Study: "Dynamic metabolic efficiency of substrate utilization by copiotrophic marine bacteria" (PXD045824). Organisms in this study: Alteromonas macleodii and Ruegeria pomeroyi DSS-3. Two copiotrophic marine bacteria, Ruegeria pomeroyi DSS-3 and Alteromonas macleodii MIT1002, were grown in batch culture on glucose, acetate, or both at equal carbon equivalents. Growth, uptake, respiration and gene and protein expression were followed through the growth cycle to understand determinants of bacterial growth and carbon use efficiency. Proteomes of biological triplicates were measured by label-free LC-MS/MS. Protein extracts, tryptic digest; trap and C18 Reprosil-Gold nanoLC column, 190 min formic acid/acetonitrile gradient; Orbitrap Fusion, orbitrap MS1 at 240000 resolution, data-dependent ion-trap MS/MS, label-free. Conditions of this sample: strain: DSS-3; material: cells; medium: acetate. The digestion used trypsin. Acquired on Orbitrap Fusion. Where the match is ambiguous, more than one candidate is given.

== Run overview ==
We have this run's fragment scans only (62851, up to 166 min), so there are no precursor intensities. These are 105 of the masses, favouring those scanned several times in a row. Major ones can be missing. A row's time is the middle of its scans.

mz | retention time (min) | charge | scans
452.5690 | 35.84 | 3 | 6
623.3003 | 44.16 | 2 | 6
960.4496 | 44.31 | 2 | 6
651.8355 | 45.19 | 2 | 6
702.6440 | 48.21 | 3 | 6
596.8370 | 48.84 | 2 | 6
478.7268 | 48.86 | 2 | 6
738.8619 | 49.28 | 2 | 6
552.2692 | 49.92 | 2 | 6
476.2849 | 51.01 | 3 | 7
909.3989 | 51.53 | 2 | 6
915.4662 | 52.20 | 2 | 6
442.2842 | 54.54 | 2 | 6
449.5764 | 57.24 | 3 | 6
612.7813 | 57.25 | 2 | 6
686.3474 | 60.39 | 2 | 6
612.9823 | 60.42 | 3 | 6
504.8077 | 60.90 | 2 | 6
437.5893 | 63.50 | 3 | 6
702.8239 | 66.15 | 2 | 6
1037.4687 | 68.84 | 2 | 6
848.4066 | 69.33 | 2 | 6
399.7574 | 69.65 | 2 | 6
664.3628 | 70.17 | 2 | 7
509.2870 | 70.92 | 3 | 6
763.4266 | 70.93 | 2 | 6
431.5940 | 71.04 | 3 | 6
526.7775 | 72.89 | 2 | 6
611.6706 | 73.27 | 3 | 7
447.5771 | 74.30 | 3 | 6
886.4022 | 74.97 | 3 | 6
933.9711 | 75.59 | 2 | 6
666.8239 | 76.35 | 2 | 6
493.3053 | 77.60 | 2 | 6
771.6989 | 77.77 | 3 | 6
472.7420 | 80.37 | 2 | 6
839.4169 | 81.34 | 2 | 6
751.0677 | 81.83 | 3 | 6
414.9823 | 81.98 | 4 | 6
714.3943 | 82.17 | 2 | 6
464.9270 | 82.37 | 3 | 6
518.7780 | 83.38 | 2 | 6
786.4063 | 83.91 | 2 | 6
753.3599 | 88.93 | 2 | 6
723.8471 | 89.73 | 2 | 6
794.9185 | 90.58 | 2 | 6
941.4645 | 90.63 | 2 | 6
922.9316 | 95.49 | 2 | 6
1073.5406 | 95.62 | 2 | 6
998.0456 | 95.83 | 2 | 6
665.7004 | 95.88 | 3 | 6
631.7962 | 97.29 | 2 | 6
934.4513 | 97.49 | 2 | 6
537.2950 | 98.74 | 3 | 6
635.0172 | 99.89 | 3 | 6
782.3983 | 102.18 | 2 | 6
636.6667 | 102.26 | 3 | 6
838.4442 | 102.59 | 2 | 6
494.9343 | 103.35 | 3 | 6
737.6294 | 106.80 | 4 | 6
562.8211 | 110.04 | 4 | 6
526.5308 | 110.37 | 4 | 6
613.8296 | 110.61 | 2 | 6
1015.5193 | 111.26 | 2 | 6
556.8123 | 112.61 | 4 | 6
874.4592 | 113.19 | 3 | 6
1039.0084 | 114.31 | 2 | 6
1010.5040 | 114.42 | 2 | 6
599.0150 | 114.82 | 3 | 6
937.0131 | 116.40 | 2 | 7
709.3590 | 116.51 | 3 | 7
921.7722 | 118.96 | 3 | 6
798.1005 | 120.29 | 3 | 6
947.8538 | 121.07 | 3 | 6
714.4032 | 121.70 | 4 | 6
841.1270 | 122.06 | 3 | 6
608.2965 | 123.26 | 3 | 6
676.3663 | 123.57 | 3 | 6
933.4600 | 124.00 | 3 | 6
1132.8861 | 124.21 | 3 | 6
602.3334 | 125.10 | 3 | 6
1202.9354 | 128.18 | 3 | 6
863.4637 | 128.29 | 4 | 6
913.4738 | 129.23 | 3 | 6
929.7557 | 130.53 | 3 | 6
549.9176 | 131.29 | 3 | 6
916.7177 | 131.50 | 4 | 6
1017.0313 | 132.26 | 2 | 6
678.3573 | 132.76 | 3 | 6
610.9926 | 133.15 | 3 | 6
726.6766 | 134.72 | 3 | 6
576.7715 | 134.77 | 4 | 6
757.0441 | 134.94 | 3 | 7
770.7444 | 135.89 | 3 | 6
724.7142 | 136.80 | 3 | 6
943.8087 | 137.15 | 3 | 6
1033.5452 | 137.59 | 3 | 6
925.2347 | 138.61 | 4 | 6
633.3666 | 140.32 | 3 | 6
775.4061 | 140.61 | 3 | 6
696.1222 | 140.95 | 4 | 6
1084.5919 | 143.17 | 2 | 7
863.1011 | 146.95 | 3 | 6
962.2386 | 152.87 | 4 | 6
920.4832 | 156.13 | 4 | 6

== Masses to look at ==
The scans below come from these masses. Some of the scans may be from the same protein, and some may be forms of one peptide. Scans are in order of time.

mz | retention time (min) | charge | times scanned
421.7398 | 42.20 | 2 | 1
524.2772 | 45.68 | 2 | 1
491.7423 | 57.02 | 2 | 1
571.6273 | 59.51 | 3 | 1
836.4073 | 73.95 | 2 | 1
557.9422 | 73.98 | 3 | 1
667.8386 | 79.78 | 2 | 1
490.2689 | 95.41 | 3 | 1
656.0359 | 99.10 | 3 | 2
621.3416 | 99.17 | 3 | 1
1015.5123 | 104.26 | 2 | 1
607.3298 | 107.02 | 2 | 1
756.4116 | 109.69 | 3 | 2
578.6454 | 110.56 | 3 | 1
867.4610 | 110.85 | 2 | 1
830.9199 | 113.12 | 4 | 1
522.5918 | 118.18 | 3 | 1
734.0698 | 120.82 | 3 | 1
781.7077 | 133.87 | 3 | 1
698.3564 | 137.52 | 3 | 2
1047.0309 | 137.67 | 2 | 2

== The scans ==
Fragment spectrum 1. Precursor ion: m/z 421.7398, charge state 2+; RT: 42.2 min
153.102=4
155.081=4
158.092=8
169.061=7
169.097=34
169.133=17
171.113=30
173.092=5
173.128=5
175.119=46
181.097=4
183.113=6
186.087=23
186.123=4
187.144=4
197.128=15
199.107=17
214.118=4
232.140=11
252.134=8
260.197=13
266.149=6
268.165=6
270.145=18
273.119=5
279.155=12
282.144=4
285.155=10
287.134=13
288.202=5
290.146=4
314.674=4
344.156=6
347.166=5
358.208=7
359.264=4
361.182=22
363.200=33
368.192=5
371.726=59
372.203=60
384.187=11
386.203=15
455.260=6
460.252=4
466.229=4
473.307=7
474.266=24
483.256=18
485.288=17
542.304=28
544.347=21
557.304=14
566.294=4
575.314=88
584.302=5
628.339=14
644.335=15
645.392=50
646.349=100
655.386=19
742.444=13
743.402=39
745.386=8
Sequences that fit:
- VPATLADR [high]
What each peak is: y6 646.349, y5 575.314, y7++ 372.203, y1 175.119, y7 743.402, internal PA 169.097, y7-H2O++ 363.200, y4 474.266, y3 361.182, internal PAT 270.145, a2 169.133, b2 197.128, y5-H2O 557.304, y6-H2O 628.339, y5-H2O++ 279.155, internal PAT-H2O 252.134, y1-NH3 158.092, b3 268.165, y3-NH3 344.156, internal AT 173.092, y2-NH3 273.119, y2 290.146, internal AT-H2O 155.081, y6-H2O++ 314.674
Probably mixed in: TPTANVIK/2 at m/z 422.25, with b2 199.107, y2 260.197, y3 359.264, y4 473.307, y5 544.347, b6 584.302, y6 645.392, y7 742.444

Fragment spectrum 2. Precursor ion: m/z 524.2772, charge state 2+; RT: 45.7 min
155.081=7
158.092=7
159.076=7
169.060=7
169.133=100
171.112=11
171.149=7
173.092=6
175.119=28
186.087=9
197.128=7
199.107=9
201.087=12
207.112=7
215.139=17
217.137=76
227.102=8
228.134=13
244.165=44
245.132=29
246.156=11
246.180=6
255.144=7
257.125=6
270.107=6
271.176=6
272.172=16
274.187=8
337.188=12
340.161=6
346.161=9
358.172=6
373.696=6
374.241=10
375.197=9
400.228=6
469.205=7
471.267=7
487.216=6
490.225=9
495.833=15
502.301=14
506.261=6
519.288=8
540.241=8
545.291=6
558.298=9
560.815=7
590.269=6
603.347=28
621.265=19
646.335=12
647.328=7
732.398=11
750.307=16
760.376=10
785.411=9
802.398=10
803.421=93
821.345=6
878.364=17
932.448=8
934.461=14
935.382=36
Sequences that fit:
- LMAETGAGAVK [high]
What each peak is: y9 803.421, a2 217.137, b2 245.132, y7 603.347, y10 934.461, y6 502.301, y8 732.398, y4 374.241, y9-H2O 785.411, internal GAG 186.087, y2 246.180, internal GAGA 257.125
Probably mixed in: LGGAEMDEAR/2 at m/z 524.74, with b2 171.112, y1 175.119, b3 228.134, y2 246.156, y3 375.197, y4 490.225, y5 621.265, y6 750.307, y7 821.345, y8 878.364

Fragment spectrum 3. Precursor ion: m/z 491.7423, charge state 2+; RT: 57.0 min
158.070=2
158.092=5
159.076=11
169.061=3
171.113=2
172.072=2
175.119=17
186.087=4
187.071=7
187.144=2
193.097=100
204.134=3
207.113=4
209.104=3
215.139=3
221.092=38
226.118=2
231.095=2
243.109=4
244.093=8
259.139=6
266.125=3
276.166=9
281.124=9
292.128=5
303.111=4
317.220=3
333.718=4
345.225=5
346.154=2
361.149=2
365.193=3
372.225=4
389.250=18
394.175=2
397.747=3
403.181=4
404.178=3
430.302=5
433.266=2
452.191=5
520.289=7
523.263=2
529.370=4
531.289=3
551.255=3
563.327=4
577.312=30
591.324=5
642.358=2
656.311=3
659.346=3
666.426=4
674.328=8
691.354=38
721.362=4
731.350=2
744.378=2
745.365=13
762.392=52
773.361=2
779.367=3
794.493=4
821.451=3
Sequences that fit:
- GYANGMLTR [high]
What each peak is: a2 193.097, y7 762.392, b2 221.092, y6 691.354, y5 577.312, y3 389.250, y1 175.119, y7-NH3 745.365, y2 276.166, y6-NH3 674.328, y4 520.289, y2-NH3 259.139, b3 292.128, y1-NH3 158.092, internal NGM 303.111, internal AN 186.087, y3-NH3 372.225, internal ANG 243.109, internal LT 215.139, internal NG 172.072, y7-H2O 744.378, internal LT-CO 187.144
Probably mixed in: DAGAHVLGLK/2 at m/z 490.78, with b2 187.071, b3 244.093, y3 317.220, y4 430.302, b5 452.191, y5 529.370, b6 551.255, y6 666.426, b8 721.362

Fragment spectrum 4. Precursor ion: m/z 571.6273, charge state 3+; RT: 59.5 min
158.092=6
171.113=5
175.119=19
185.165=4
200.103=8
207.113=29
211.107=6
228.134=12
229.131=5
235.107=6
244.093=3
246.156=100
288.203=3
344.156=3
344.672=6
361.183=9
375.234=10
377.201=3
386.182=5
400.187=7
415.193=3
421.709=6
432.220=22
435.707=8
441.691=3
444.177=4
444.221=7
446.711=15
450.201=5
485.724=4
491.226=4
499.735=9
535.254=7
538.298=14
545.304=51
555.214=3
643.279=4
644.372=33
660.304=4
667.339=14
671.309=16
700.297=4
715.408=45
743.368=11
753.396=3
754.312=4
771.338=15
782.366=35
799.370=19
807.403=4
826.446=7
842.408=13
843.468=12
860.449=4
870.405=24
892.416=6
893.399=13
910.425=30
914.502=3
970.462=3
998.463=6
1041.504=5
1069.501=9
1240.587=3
Sequences that fit:
- VQGRDDQAQAVLADAR [high]
What each peak is: y2 246.156, y5 545.304, y7 715.408, y6 644.372, b8 870.405, y4 432.220, b7 799.370, y1 175.119, b6 671.309, a8 842.408, y8 843.468, b2 228.134, y14++ 743.368, b10 1069.501, b9++ 499.735, y3 361.183, internal QA 200.103, b8++ 435.707, b7++ 400.187, b10++ 535.254, y8-NH3 826.446, b9 998.463, y1-NH3 158.092, b2-NH3 211.107, internal AV 171.113, a10 1041.504, y2-NH3 229.131, y15++ 807.403, b9-NH3++ 491.226, a9 970.462, y9 914.502, y4-NH3 415.193, y3-NH3 344.156, internal DQ 244.093

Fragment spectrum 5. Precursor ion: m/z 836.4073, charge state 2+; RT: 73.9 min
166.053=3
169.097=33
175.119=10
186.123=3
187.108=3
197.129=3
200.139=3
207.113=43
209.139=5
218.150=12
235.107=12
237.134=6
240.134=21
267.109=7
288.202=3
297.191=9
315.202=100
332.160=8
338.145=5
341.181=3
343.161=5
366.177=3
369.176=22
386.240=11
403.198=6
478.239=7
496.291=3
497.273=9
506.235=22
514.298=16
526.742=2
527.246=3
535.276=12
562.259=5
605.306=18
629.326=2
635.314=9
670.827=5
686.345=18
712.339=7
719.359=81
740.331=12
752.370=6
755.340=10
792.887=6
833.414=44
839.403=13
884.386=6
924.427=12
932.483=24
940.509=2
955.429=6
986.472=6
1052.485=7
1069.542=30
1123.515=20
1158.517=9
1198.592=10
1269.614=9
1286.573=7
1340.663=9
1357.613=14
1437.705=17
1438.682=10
Sequences that fit:
- SFPAAEHVFGDQAPAK [high]
What each peak is: y3 315.202, y14++ 719.359, y8 833.414, a2 207.113, internal PA 169.097, y10 1069.542, y9 932.483, internal PAAE 369.176, internal PAAEH 506.235, internal PAA 240.134, internal PAAEHV 605.306, y7 686.345, y14 1437.705, y5 514.298, b13 1357.613, b8 839.403, b2 235.107, y2 218.150, b7 740.331, y10++ 535.276, y4 386.240, y11 1198.592, y5-NH3 497.273, y12 1269.614, y3-H2O 297.191, b11 1158.517, y12++ 635.314, y13 1340.663, b3 332.160, internal EH 267.109, b12 1286.573, a7 712.339, y15++ 792.887, b9 986.472, internal HV 237.134, b4 403.198, internal HV-CO 209.139, internal AEH 338.145, y13++ 670.827, y2-H2O 200.139, internal EHV 366.177, y6 629.326

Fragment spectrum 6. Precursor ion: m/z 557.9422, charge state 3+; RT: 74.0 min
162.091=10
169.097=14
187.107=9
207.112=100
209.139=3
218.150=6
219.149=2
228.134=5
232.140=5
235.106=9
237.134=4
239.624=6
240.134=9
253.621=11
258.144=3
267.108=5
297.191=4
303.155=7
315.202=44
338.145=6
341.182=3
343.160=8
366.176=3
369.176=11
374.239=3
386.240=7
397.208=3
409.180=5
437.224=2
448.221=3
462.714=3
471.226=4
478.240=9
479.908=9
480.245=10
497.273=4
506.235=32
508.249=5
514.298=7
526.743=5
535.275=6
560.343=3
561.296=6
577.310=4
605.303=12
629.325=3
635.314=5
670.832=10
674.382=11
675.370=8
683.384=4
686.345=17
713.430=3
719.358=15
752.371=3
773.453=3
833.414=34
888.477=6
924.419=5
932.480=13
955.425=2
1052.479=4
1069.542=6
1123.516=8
The same neutral mass as scan 5, at another charge and at about the same time. Shared peaks include scan 5's y7, y8, y9, y10, y10++, y12++, y13++ and y14++.
Sequences that fit:
- SFPAAEHVFGDQAPAK [high]
What each peak is: a2 207.112, y3 315.202, y8 833.414, internal PAAEH 506.235, y7 686.345, y14++ 719.358, internal PA 169.097, y9 932.480, internal PAAEHV 605.303, internal PAAE 369.176, y13++ 670.832, y14+++ isotope 480.245, y14+++ 479.908, b2 235.106, internal PAA 240.134, y4 386.240, y5 514.298, y2 218.150, y10 1069.542, internal AEH 338.145, y10++ 535.275, y12++ 635.314, internal EH 267.108, internal AAEH 409.180, y5-NH3 497.273, internal HV 237.134, y3-H2O 297.191, internal HV-CO 209.139, internal EHV 366.176, y6 629.325

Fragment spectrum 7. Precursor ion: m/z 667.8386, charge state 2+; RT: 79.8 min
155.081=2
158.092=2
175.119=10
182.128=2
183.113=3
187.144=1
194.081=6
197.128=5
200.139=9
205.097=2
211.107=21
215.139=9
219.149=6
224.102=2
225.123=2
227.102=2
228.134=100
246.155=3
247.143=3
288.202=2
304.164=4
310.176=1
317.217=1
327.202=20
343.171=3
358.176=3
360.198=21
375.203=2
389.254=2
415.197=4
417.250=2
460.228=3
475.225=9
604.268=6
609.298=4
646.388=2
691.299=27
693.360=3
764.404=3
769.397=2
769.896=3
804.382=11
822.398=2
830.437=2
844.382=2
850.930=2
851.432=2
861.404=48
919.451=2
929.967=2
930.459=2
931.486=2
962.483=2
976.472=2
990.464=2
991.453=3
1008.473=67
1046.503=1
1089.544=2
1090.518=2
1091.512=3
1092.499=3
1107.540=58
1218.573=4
Sequences that fit:
- VQVFGLSEDNAR [high]
What each peak is: b2 228.134, y9 1008.473, y10 1107.540, y8 861.404, y6 691.299, y3 360.198, b2-NH3 211.107, b3 327.202, y7 804.382, y1 175.119, a2 200.139, y4 475.225, y5 604.268, internal VF-CO 219.149, internal VFG 304.164, y11-NH3 1218.573, y11-H2O++ 609.298, internal VF 247.143, y2 246.155, y3-NH3 343.171, y9-NH3 991.453, y10-NH3 1090.518, y1-NH3 158.092, y9-H2O 990.464, internal FG 205.097, y8-NH3 844.382, internal QVF 375.203, internal VFGL 417.250, b3-NH3 310.176

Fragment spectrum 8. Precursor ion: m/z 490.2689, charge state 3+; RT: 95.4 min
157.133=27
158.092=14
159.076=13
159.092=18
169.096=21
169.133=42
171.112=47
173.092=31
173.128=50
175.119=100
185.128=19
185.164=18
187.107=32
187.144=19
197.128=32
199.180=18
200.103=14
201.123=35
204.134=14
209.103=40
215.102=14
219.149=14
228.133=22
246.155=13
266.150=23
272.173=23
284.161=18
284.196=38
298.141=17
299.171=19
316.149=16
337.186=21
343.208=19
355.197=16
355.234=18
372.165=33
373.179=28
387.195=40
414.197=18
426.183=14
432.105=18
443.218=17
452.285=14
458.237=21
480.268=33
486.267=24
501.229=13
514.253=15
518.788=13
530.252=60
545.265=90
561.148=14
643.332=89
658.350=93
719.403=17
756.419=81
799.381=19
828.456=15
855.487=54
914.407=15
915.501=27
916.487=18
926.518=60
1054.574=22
Sequences that fit:
- LSDVQAVIISHMR [high]
What each peak is: y1 175.119, y5 643.332, y6 756.419, y4 530.252, y8 926.518, y7 855.487, a2 173.128, b2 201.123, y9 1054.574, internal VQA 299.171, internal DVQA 414.197, b3-H2O 298.141, y3 443.218, b3 316.149, y1-NH3 158.092, y9-H2O++ 518.788
Probably mixed in: VALAPVSAVLTRDPG/3 at m/z 489.28, with b2 171.112, y2 173.092, b3 284.196, b4 355.234, b5 452.285, y5 545.265, y6 658.350, y8 828.456

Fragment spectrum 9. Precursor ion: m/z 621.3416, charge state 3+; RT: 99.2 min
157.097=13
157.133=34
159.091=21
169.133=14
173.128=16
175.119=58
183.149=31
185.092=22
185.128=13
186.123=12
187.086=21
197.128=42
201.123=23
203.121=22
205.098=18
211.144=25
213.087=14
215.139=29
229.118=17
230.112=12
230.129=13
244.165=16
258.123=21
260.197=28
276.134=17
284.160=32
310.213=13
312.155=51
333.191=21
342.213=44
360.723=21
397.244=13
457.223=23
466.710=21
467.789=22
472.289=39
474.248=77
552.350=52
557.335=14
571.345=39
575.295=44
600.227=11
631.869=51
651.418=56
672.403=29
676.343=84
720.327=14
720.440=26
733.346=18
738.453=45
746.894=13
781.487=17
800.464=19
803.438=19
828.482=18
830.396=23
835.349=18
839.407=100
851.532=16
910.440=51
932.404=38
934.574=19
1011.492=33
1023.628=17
Sequences that fit:
- KGGVPLVSLTAYTTPMAR [high]
What each peak is: y7 839.407, y6 676.343, y4 474.248, y1 175.119, b7 651.418, b6 552.350, y8 910.440, b8 738.453, y5 575.295, b4 342.213, internal VP 197.128, y9 1011.492, internal PL-CO 183.149, internal LT 215.139, b8-H2O 720.440, internal PL 211.144, internal SL 201.123, y4-NH3 457.223, b10-H2O++ 467.789, b8-H2O++ 360.723, b10-H2O 934.574, b9 851.532, internal SL-CO 173.128, internal VP-CO 169.133, internal GV 157.097, internal VPL 310.213, internal PLVS 397.244, b2 186.123

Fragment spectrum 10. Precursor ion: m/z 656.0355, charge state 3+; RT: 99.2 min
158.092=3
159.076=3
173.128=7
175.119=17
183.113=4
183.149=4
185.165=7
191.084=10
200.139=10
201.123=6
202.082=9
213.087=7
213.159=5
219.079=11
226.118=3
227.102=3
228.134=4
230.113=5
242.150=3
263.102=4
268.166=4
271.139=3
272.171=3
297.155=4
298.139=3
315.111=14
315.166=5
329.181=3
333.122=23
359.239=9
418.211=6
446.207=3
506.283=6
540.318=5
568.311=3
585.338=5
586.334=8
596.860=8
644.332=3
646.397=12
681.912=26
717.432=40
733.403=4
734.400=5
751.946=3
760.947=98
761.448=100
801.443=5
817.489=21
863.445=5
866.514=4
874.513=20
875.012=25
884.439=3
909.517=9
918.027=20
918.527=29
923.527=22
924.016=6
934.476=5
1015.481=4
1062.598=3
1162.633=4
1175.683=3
Sequences that fit:
- MSNLSAAVIRPQIPELAR [low]
- MSNLSAAVIRPQLPELAR [low]
These differ only by I and L, which have the same mass.
What each peak is for the leading candidate: y14++ isotope 761.448, y14++ 760.947, y13++ 717.432, y17++ isotope 918.527, y12++ 681.912, y16++ isotope 875.012, b3 333.122, y8 923.527, y15++ 817.489, y17++ 918.027, y16++ 874.513, y1 175.119, b3-H2O 315.111, y11++ 646.397, b2 219.079, a2 191.084, internal NL-CO 200.139, y3 359.239, internal SN 202.082, y17-NH3++ 909.517, y10++ 596.860, internal VI-CO 185.165, internal LS-CO 173.128, a4 418.211, internal LS 201.123, y5 585.338, internal SNL 315.166, internal VI 213.159, internal SAA 230.113, y9++ 540.318, internal LS-H2O 183.113, internal SNL-H2O 297.155, internal NL 228.134, y10-NH3 1175.683, internal SAAV 329.181, b4 446.207, y1-NH3 158.092, y5-NH3 568.311, y9-NH3 1062.598, internal QI 242.150, internal SA 159.076, internal PQ 226.118, y14-H2O++ 751.946, internal PE 227.102

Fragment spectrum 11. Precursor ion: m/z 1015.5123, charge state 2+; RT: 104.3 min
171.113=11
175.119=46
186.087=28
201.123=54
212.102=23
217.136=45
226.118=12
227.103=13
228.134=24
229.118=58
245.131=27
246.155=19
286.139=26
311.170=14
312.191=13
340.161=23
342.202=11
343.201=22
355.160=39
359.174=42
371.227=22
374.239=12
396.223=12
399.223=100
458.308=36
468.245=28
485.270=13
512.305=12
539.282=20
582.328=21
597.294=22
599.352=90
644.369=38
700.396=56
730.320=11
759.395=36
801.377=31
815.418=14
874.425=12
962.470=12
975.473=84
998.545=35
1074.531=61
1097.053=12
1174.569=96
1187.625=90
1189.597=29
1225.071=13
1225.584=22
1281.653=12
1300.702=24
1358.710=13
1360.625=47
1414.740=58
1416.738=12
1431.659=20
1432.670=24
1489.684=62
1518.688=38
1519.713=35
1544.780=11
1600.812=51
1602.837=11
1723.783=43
Sequences that fit:
- MINAGEGGILVTDDADLVAR [high]
What each peak is: y11 1187.625, y9 975.473, y10 1074.531, y14 1414.740, y16 1600.812, y1 175.119, a2 217.136, b3 359.174, y6 644.369, y4 458.308, y7 759.395, b2 245.131, y12 1300.702, internal GGI 228.134, y2 246.155, y8 874.425, b8 730.320
Probably mixed in: DIIGLSAGEPDFDTPQNIK/2 at m/z 1015.50, with b2 229.118, b3 342.202, y3 374.239, b4 399.223, b5 512.305, y5 599.352, y6 700.396, y7 815.418, y10 1174.569, y12 1360.625, b14 1431.659

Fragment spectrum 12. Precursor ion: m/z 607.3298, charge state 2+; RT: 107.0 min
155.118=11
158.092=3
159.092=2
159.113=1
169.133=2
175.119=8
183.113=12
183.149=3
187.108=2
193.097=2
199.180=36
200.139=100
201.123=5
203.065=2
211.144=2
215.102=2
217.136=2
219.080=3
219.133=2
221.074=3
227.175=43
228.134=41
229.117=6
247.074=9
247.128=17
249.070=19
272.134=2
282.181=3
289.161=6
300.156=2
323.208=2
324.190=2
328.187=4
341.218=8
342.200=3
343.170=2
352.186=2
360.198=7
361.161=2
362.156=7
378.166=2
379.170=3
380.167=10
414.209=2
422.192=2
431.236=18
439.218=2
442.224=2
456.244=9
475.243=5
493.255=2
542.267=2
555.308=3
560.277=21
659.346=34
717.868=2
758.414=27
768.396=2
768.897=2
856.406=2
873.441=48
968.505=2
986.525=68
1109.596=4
Sequences that fit:
- NILDVVEAAGGR [high]
What each peak is: a2 200.139, y10 986.525, y9 873.441, internal IL 227.175, b2 228.134, internal IL-CO 199.180, y7 659.346, y8 758.414, y6 560.277, y5 431.236, b4 456.244, b3 341.218, y1 175.119, y4 360.198, internal LD 229.117, y3 289.161, internal LD-CO 201.123, internal LDV 328.187, internal ILD 342.200, b5 555.308, y1-NH3 158.092, y4-NH3 343.170, y3-NH3 272.134, internal VEA 300.156, internal DV-CO 187.108, y9-NH3 856.406, b3-NH3 324.190, b4-NH3 439.218, b3-H2O 323.208, y5-NH3 414.209, y6-H2O 542.267, internal DV 215.102

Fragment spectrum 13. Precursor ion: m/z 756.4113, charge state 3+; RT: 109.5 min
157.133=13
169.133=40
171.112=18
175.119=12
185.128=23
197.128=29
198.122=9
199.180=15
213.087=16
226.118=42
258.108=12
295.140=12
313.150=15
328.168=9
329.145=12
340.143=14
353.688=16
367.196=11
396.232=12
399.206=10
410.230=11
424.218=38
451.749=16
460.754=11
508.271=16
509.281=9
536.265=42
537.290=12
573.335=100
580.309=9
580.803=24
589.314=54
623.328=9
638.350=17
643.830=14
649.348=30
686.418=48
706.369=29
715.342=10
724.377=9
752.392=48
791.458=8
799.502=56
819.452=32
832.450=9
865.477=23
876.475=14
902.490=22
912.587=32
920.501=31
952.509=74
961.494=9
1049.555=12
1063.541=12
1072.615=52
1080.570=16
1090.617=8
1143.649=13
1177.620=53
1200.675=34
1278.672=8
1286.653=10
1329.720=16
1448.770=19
Sequences that fit:
- GIPVMAHIGLTPQSINTLGGYK [high]
What each peak is: y9 952.509, y11++ 589.314, y11 1177.620, y7 752.392, internal PQ 226.118, internal PVMAH 536.265, internal PV-CO 169.133, y4 424.218, b8 819.452, internal PVMAHI 649.348, internal PV 197.128, b7 706.369, y11-NH3++ 580.803, y8 865.477, y14 1448.770, b2 171.112, y6 638.350, b7++ 353.688, y10 1080.570, internal PQS 313.150, internal MAH 340.143, b9 876.475, y10-NH3 1063.541, internal PQS-H2O 295.140, y3 367.196, b8++ 410.230, internal PVMA 399.206, internal PVM 328.168, internal PQ-CO 198.122, y11-H2O++ 580.309, a8 791.458, y12 1278.672

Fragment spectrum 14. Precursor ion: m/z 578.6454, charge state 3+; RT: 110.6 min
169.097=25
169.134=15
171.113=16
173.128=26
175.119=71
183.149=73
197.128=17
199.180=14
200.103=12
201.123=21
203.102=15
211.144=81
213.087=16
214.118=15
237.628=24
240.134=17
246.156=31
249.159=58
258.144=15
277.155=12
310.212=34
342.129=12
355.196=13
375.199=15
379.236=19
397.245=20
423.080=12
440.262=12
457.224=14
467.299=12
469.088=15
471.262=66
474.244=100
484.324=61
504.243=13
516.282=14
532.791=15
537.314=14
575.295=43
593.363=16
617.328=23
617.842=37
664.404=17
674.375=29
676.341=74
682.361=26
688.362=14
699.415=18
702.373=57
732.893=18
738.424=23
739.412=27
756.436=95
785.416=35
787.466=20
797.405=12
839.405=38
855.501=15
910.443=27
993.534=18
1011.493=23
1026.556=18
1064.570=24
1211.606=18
Compared with scan 9, the neutral mass is about 128.09 Da lighter. The peaks in common include scan 9's y1, y4, y5, y6, y7, y8 and y9. Shifted by that mass: scan 9's b4 to 214.118 (b3 here).
Sequences that fit:
- GGVPLVSLTAYTTPMAR [high]
What each peak is: y4 474.244, y6 676.341, y1 175.119, y5 575.295, y7 839.405, internal VPL 310.212, y2 246.156, y8 910.443, y4++ 237.628, y9 1011.493, internal PLVS 397.245, y11 1211.606, b3 214.118, y4-NH3 457.224
Probably mixed in: LYGSILETVGNTPVIR/3 at m/z 577.99, with b2 277.155, y4 484.324, y6 699.415, y7 756.436, y8 855.501

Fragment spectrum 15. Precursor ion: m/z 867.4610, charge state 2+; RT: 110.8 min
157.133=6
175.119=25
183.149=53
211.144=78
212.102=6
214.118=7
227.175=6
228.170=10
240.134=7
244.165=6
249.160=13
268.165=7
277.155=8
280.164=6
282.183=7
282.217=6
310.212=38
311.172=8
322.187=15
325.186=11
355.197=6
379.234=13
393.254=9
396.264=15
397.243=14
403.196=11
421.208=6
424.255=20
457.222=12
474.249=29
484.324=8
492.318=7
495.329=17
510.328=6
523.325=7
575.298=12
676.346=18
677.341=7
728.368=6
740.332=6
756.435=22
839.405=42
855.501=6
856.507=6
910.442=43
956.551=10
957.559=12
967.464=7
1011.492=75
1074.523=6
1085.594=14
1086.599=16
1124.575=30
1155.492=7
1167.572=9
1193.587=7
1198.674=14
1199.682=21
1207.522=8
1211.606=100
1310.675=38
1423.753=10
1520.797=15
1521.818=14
The same neutral mass as scan 14, in a different charge state and at about the same time. The peaks in common include that scan's y1, y4, y5, y6, y7, y8, y9 and y11.
Sequences that fit:
- GGVPLVSLTAYTTPMAR [fairly high]
What each peak is: y11 1211.606, internal PL 211.144, y9 1011.492, internal PL-CO 183.149, y8 910.442, y7 839.405, internal VPL 310.212, y12 1310.675, y10 1124.575, y4 474.249, y1 175.119, b5 424.255, y6 676.346, a6 495.329, y14 1520.797, internal PLVS 397.243, y4-NH3 457.222, y5 575.298, y13 1423.753, b4 311.172, b3 214.118, b6 523.325, y11-H2O 1193.587, internal PLVSL 510.328
Probably mixed in: LYGSILETVGNTPVIR/2 at m/z 866.48, with b2 277.155, b4 421.208, y4 484.324, y7 756.435, y8 855.501, y9 956.551, y10 1085.594, y11 1198.674

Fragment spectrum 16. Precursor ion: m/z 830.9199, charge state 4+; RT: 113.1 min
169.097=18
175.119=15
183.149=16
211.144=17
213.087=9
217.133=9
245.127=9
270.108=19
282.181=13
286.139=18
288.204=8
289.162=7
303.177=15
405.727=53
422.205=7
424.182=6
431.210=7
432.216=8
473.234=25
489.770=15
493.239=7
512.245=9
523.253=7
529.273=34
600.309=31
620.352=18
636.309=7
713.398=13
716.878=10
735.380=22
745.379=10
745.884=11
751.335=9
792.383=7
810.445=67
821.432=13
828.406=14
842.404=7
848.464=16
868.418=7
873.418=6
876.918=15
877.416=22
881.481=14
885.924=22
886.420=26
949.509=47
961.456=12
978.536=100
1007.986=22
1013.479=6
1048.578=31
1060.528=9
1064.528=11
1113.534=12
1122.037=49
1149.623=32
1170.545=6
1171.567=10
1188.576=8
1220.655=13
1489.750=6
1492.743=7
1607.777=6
Sequences that fit:
- DGLVNHDYVADRLNTSPFIDVPAPLAPEQR selected as M+1 [high]
What each peak is: y9 978.536, y7 810.445, y7++ 405.727, b20++ 1122.037, y4 529.273, y5 600.309, b16++ isotope 886.420, b16++ 885.924, b16-NH3++ 877.416, b18++ 1007.986, internal PA 169.097, b3 286.139, internal PL 211.144, internal PL-CO 183.149, b16-H2O++ 876.918, y1 175.119, y2 303.177, y9++ 489.770, y8 881.481, internal APL 282.181, y6 713.398, b20-NH3++ 1113.534, b19++ 1064.528, b21++ 1171.567, internal PF-CO 217.133, y4-NH3 512.245, internal PF 245.127, b7 751.335, y3 432.216, b6 636.309, b15++ 842.404

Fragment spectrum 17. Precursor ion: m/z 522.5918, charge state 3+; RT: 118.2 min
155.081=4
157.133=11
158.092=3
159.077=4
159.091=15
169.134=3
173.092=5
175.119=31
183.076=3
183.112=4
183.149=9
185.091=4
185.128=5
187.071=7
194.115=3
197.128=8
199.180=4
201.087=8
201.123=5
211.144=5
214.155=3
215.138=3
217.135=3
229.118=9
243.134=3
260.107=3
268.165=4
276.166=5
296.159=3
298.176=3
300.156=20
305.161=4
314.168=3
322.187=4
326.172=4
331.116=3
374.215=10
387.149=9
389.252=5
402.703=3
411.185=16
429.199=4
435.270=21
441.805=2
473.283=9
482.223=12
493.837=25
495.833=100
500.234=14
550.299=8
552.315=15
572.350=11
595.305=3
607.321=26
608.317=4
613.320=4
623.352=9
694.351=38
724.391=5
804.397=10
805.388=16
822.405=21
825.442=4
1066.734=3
Sequences that fit:
- EAIDALMQSGDLFR [high]
What each peak is: y6 694.351, y1 175.119, y5 607.321, y7 822.405, y3 435.270, internal AID 300.156, b4-H2O 411.185, y7-NH3 805.388, b5 500.234, b5-H2O 482.223, internal AI-CO 157.133, y7-H2O 804.397, internal ID 229.118, y4 550.299, b2 201.087, internal DA 187.071, internal ID-CO 201.123, internal AI 185.128, a2 173.092, y2 322.187, internal DA-CO 159.077, y2-NH3 305.161, b6 613.320, b4 429.199, b2-H2O 183.076, b3 314.168, y7-H2O++ 402.703, internal MQ 260.107, b3-H2O 296.159, b6-H2O 595.305, y1-NH3 158.092
Probably mixed in: ILDPIWTTAYITR/3 at m/z 521.62, with y2 276.166, y3 389.252, y4 552.315, y5 623.352, y7 825.442

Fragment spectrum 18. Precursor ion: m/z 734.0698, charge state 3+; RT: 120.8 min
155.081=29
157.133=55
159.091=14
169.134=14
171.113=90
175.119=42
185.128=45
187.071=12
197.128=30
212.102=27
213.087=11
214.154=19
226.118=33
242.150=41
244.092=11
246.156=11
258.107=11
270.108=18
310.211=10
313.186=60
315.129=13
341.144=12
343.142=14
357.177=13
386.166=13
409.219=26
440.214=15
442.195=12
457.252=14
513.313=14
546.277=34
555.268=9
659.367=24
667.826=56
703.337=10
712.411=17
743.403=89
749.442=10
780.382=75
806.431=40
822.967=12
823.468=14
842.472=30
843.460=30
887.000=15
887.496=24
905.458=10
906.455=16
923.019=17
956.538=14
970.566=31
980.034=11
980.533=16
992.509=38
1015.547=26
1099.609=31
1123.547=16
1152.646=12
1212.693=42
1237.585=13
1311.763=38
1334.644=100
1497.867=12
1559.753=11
Sequences that fit:
- AVADAGAFSVVLEKVPATLADR [high]
What each peak is: b2 171.113, y7 743.403, y11 1212.693, y1 175.119, b3 242.150, y12 1311.763, y10 1099.609, y9 970.566, y8 842.472, y20++ 1015.547, y17++ isotope 887.496, a3 214.154, y19++ isotope 980.533, y17++ 887.000, y15++ isotope 823.468, b4 357.177, internal ADAG 315.129, y15++ 822.967, y14 1497.867, y19++ 980.034, internal DAG 244.092, internal ADA 258.107, b8 703.337, y14++ 749.442
Probably mixed in: ALQLTDPGAPNMWFLHYAR/3 at m/z 734.37, with b2 185.128, y2 246.156, b3 313.186, y3 409.219, y4 546.277, y6 806.431, y7 992.509, y8 1123.547, y9 1237.585, y10 1334.644, y13 1559.753

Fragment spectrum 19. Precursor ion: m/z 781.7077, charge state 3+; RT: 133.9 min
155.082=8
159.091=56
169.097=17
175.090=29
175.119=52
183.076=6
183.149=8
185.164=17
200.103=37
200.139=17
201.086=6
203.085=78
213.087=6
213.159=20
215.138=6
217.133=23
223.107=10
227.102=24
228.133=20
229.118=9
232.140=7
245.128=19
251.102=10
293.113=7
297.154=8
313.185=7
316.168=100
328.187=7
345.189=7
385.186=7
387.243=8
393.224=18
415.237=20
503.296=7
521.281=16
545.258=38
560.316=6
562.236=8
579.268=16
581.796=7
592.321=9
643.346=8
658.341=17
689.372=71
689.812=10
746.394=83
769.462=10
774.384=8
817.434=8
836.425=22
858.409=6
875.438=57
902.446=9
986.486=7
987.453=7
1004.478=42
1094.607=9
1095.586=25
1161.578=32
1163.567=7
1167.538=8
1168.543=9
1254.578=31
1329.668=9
Sequences that fit:
- AMLVIDMPFASYEEGPAQAFR [high]
What each peak is: b3 316.168, y7 746.394, b2 203.085, y6 689.372, y8 875.438, y1 175.119, y9 1004.478, internal AQ 200.103, y11 1254.578, a2 175.090, internal PF-CO 217.133, b4 415.237, internal LV 213.159, internal PF 245.128, y3 393.224, internal PA 169.097, internal LV-CO 185.164, y4 521.281, internal SY 251.102, internal SY-CO 223.107, y5 592.321, internal ID 229.118, y10 isotope 1168.543, internal GP 155.082, b6 643.346, a4 387.243, y10 1167.538, internal PAQ 297.154, b7 774.384, y9-NH3 987.453, internal VID 328.187, y6++ 345.189, internal YE 293.113, y8-NH3 858.409

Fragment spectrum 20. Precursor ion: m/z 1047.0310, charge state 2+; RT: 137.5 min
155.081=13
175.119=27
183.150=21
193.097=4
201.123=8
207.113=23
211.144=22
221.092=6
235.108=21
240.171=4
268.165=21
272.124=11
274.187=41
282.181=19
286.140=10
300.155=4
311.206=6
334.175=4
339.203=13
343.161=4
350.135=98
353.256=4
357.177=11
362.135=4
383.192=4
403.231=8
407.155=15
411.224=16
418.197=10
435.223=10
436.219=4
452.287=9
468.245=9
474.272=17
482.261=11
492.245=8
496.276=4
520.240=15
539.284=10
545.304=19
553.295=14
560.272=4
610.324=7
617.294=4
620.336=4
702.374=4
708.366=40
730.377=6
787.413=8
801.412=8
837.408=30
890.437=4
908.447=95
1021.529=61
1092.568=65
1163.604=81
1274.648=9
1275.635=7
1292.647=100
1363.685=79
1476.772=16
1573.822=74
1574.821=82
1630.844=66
Sequences that fit:
- YADLGPLAEAAIAEYAAEVR [high]
What each peak is: y12 1292.647, b3 350.135, y8 908.447, y15 isotope 1574.821, y11 1163.604, y13 1363.685, y15 1573.822, y16 1630.844, y10 1092.568, y9 1021.529, y2 274.187, y6 708.366, y7 837.408, y1 175.119, a2 207.113, internal PL 211.144, internal PL-CO 183.150, internal LGP 268.165, b2 235.108, y5 545.304, internal PLA 282.181, y4 474.272, y14 1476.772, internal PLAE 411.224, b5 520.240, internal PLAEAA 553.295, internal GPLA 339.203, internal GP 155.081, internal PLAEA 482.261, internal ADLG 357.177, internal AEA 272.124, internal DLG 286.140, y12-H2O 1274.648, b8 801.412, y3 403.231, y15++ 787.413, a5 492.245, b7 730.377, b6 617.294, internal ADL 300.155, internal AEAA 343.161, y8-H2O 890.437, internal DLGP 383.192

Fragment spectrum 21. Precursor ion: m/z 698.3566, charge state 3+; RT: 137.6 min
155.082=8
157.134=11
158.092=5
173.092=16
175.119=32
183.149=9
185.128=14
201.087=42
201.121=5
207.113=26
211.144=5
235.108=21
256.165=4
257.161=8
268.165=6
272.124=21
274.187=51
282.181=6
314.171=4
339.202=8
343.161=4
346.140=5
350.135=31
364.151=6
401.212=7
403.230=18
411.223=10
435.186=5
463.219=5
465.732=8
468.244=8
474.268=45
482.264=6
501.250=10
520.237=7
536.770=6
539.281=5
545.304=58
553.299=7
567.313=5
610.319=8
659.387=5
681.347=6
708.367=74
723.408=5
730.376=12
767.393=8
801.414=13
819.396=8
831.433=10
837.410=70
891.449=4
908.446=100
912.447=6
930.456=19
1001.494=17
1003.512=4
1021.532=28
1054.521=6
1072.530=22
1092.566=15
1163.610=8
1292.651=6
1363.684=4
Same neutral mass as scan 20, in a different charge state and at about the same time. Shared peaks include scan 20's y6, y7, y8, y9, y10, y11, y12 and y13.
Sequences that fit:
- YADLGPLAEAAIAEYAAEVR [high]
What each peak is: y8 908.446, y6 708.367, y7 837.410, y5 545.304, y2 274.187, y4 474.268, internal AE 201.087, y1 175.119, b3 350.135, y9 1021.532, a2 207.113, b11 1072.530, internal AEA 272.124, b2 235.108, b9 930.456, y3 403.230, b10 1001.494, internal AE-CO 173.092, y10 1092.566, internal LA 185.128, b8 801.414, b7 730.376, internal LA-CO 157.134, internal PLAE 411.223, internal PL-CO 183.149, y11 1163.610, y2-NH3 257.161, y7-H2O 819.396, internal GP 155.082, internal GPLA 339.202, b5 520.237, internal PLAEAA 553.299, internal PLA 282.181, internal AEY 364.151, internal LGP 268.165, internal PLAEA 482.264, y12 1292.651, b11-H2O 1054.521, b9-H2O 912.447, y1-NH3 158.092, internal PL 211.144, internal AEY-H2O 346.140, b4 463.219, internal AEYA 435.186, internal LAE 314.171, internal AAI 256.165, y9-H2O 1003.512, y13 1363.684, internal AEAA 343.161

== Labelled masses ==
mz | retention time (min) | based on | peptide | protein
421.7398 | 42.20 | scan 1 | VPATLADR | panB
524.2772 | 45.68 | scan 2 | LMAETGAGAVK | panB
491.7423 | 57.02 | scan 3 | GYANGMLTR | Endoribonuclease L-PSP family protein (Q5LKI1)
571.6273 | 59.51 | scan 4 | VQGRDDQAQAVLADAR | panB
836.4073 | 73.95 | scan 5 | SFPAAEHVFGDQAPAK | panB
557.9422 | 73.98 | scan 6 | SFPAAEHVFGDQAPAK | panB
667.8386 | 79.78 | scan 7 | VQVFGLSEDNAR | Aminotransferase, DegT/DnrJ/EryC1/StrS family (Q5LTW5)
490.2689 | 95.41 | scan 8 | LSDVQAVIISHMR | Aminotransferase, DegT/DnrJ/EryC1/StrS family (Q5LTW5)
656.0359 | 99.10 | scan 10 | MSNLSAAVIRPQIPELAR (I or L uncertain) | Aminotransferase, DegT/DnrJ/EryC1/StrS family (Q5LTW5)
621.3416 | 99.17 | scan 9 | KGGVPLVSLTAYTTPMAR | panB
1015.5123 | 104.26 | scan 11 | MINAGEGGILVTDDADLVAR | Aminotransferase, DegT/DnrJ/EryC1/StrS family (Q5LTW5)
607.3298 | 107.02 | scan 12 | NILDVVEAAGGR | Endoribonuclease L-PSP family protein (Q5LKI1)
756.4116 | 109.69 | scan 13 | GIPVMAHIGLTPQSINTLGGYK | panB
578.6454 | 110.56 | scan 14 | GGVPLVSLTAYTTPMAR | panB
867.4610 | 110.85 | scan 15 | GGVPLVSLTAYTTPMAR | panB
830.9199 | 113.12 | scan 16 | DGLVNHDYVADRLNTSPFIDVPAPLAPEQR selected as M+1 | Aminotransferase, DegT/DnrJ/EryC1/StrS family (Q5LTW5)
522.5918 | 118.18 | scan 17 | EAIDALMQSGDLFR | Aminotransferase, DegT/DnrJ/EryC1/StrS family (Q5LTW5)
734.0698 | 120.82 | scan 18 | AVADAGAFSVVLEKVPATLADR | panB
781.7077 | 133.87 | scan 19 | AMLVIDMPFASYEEGPAQAFR | panB
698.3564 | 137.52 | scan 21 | YADLGPLAEAAIAEYAAEVR | panB
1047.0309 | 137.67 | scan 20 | YADLGPLAEAAIAEYAAEVR | panB

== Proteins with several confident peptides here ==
- Scans 1, 2, 4, 5, 6, 9, 13, 14, 15, 18, 19, 20 and 21: 10 peptides of 3-methyl-2-oxobutanoate hydroxymethyltransferase (panB, Q5LWP5). These scans cover residues 19-36, 83-103, 108-118, 136-195, 238-257 and 260-275 of its 279 residues.
- Scans 3 and 12: 2 peptides of Endoribonuclease L-PSP family protein (SPOA0400, Q5LKI1). These scans cover residues 16-24 and 57-68 of its 131 residues.
- Scans 7, 8, 10, 11, 16 and 17: 6 peptides of Aminotransferase, DegT/DnrJ/EryC1/StrS family (SPO1295, Q5LTW5). These scans cover residues 45-58, 149-161, 214-233, 277-294, 298-327 and 358-369 of its 430 residues.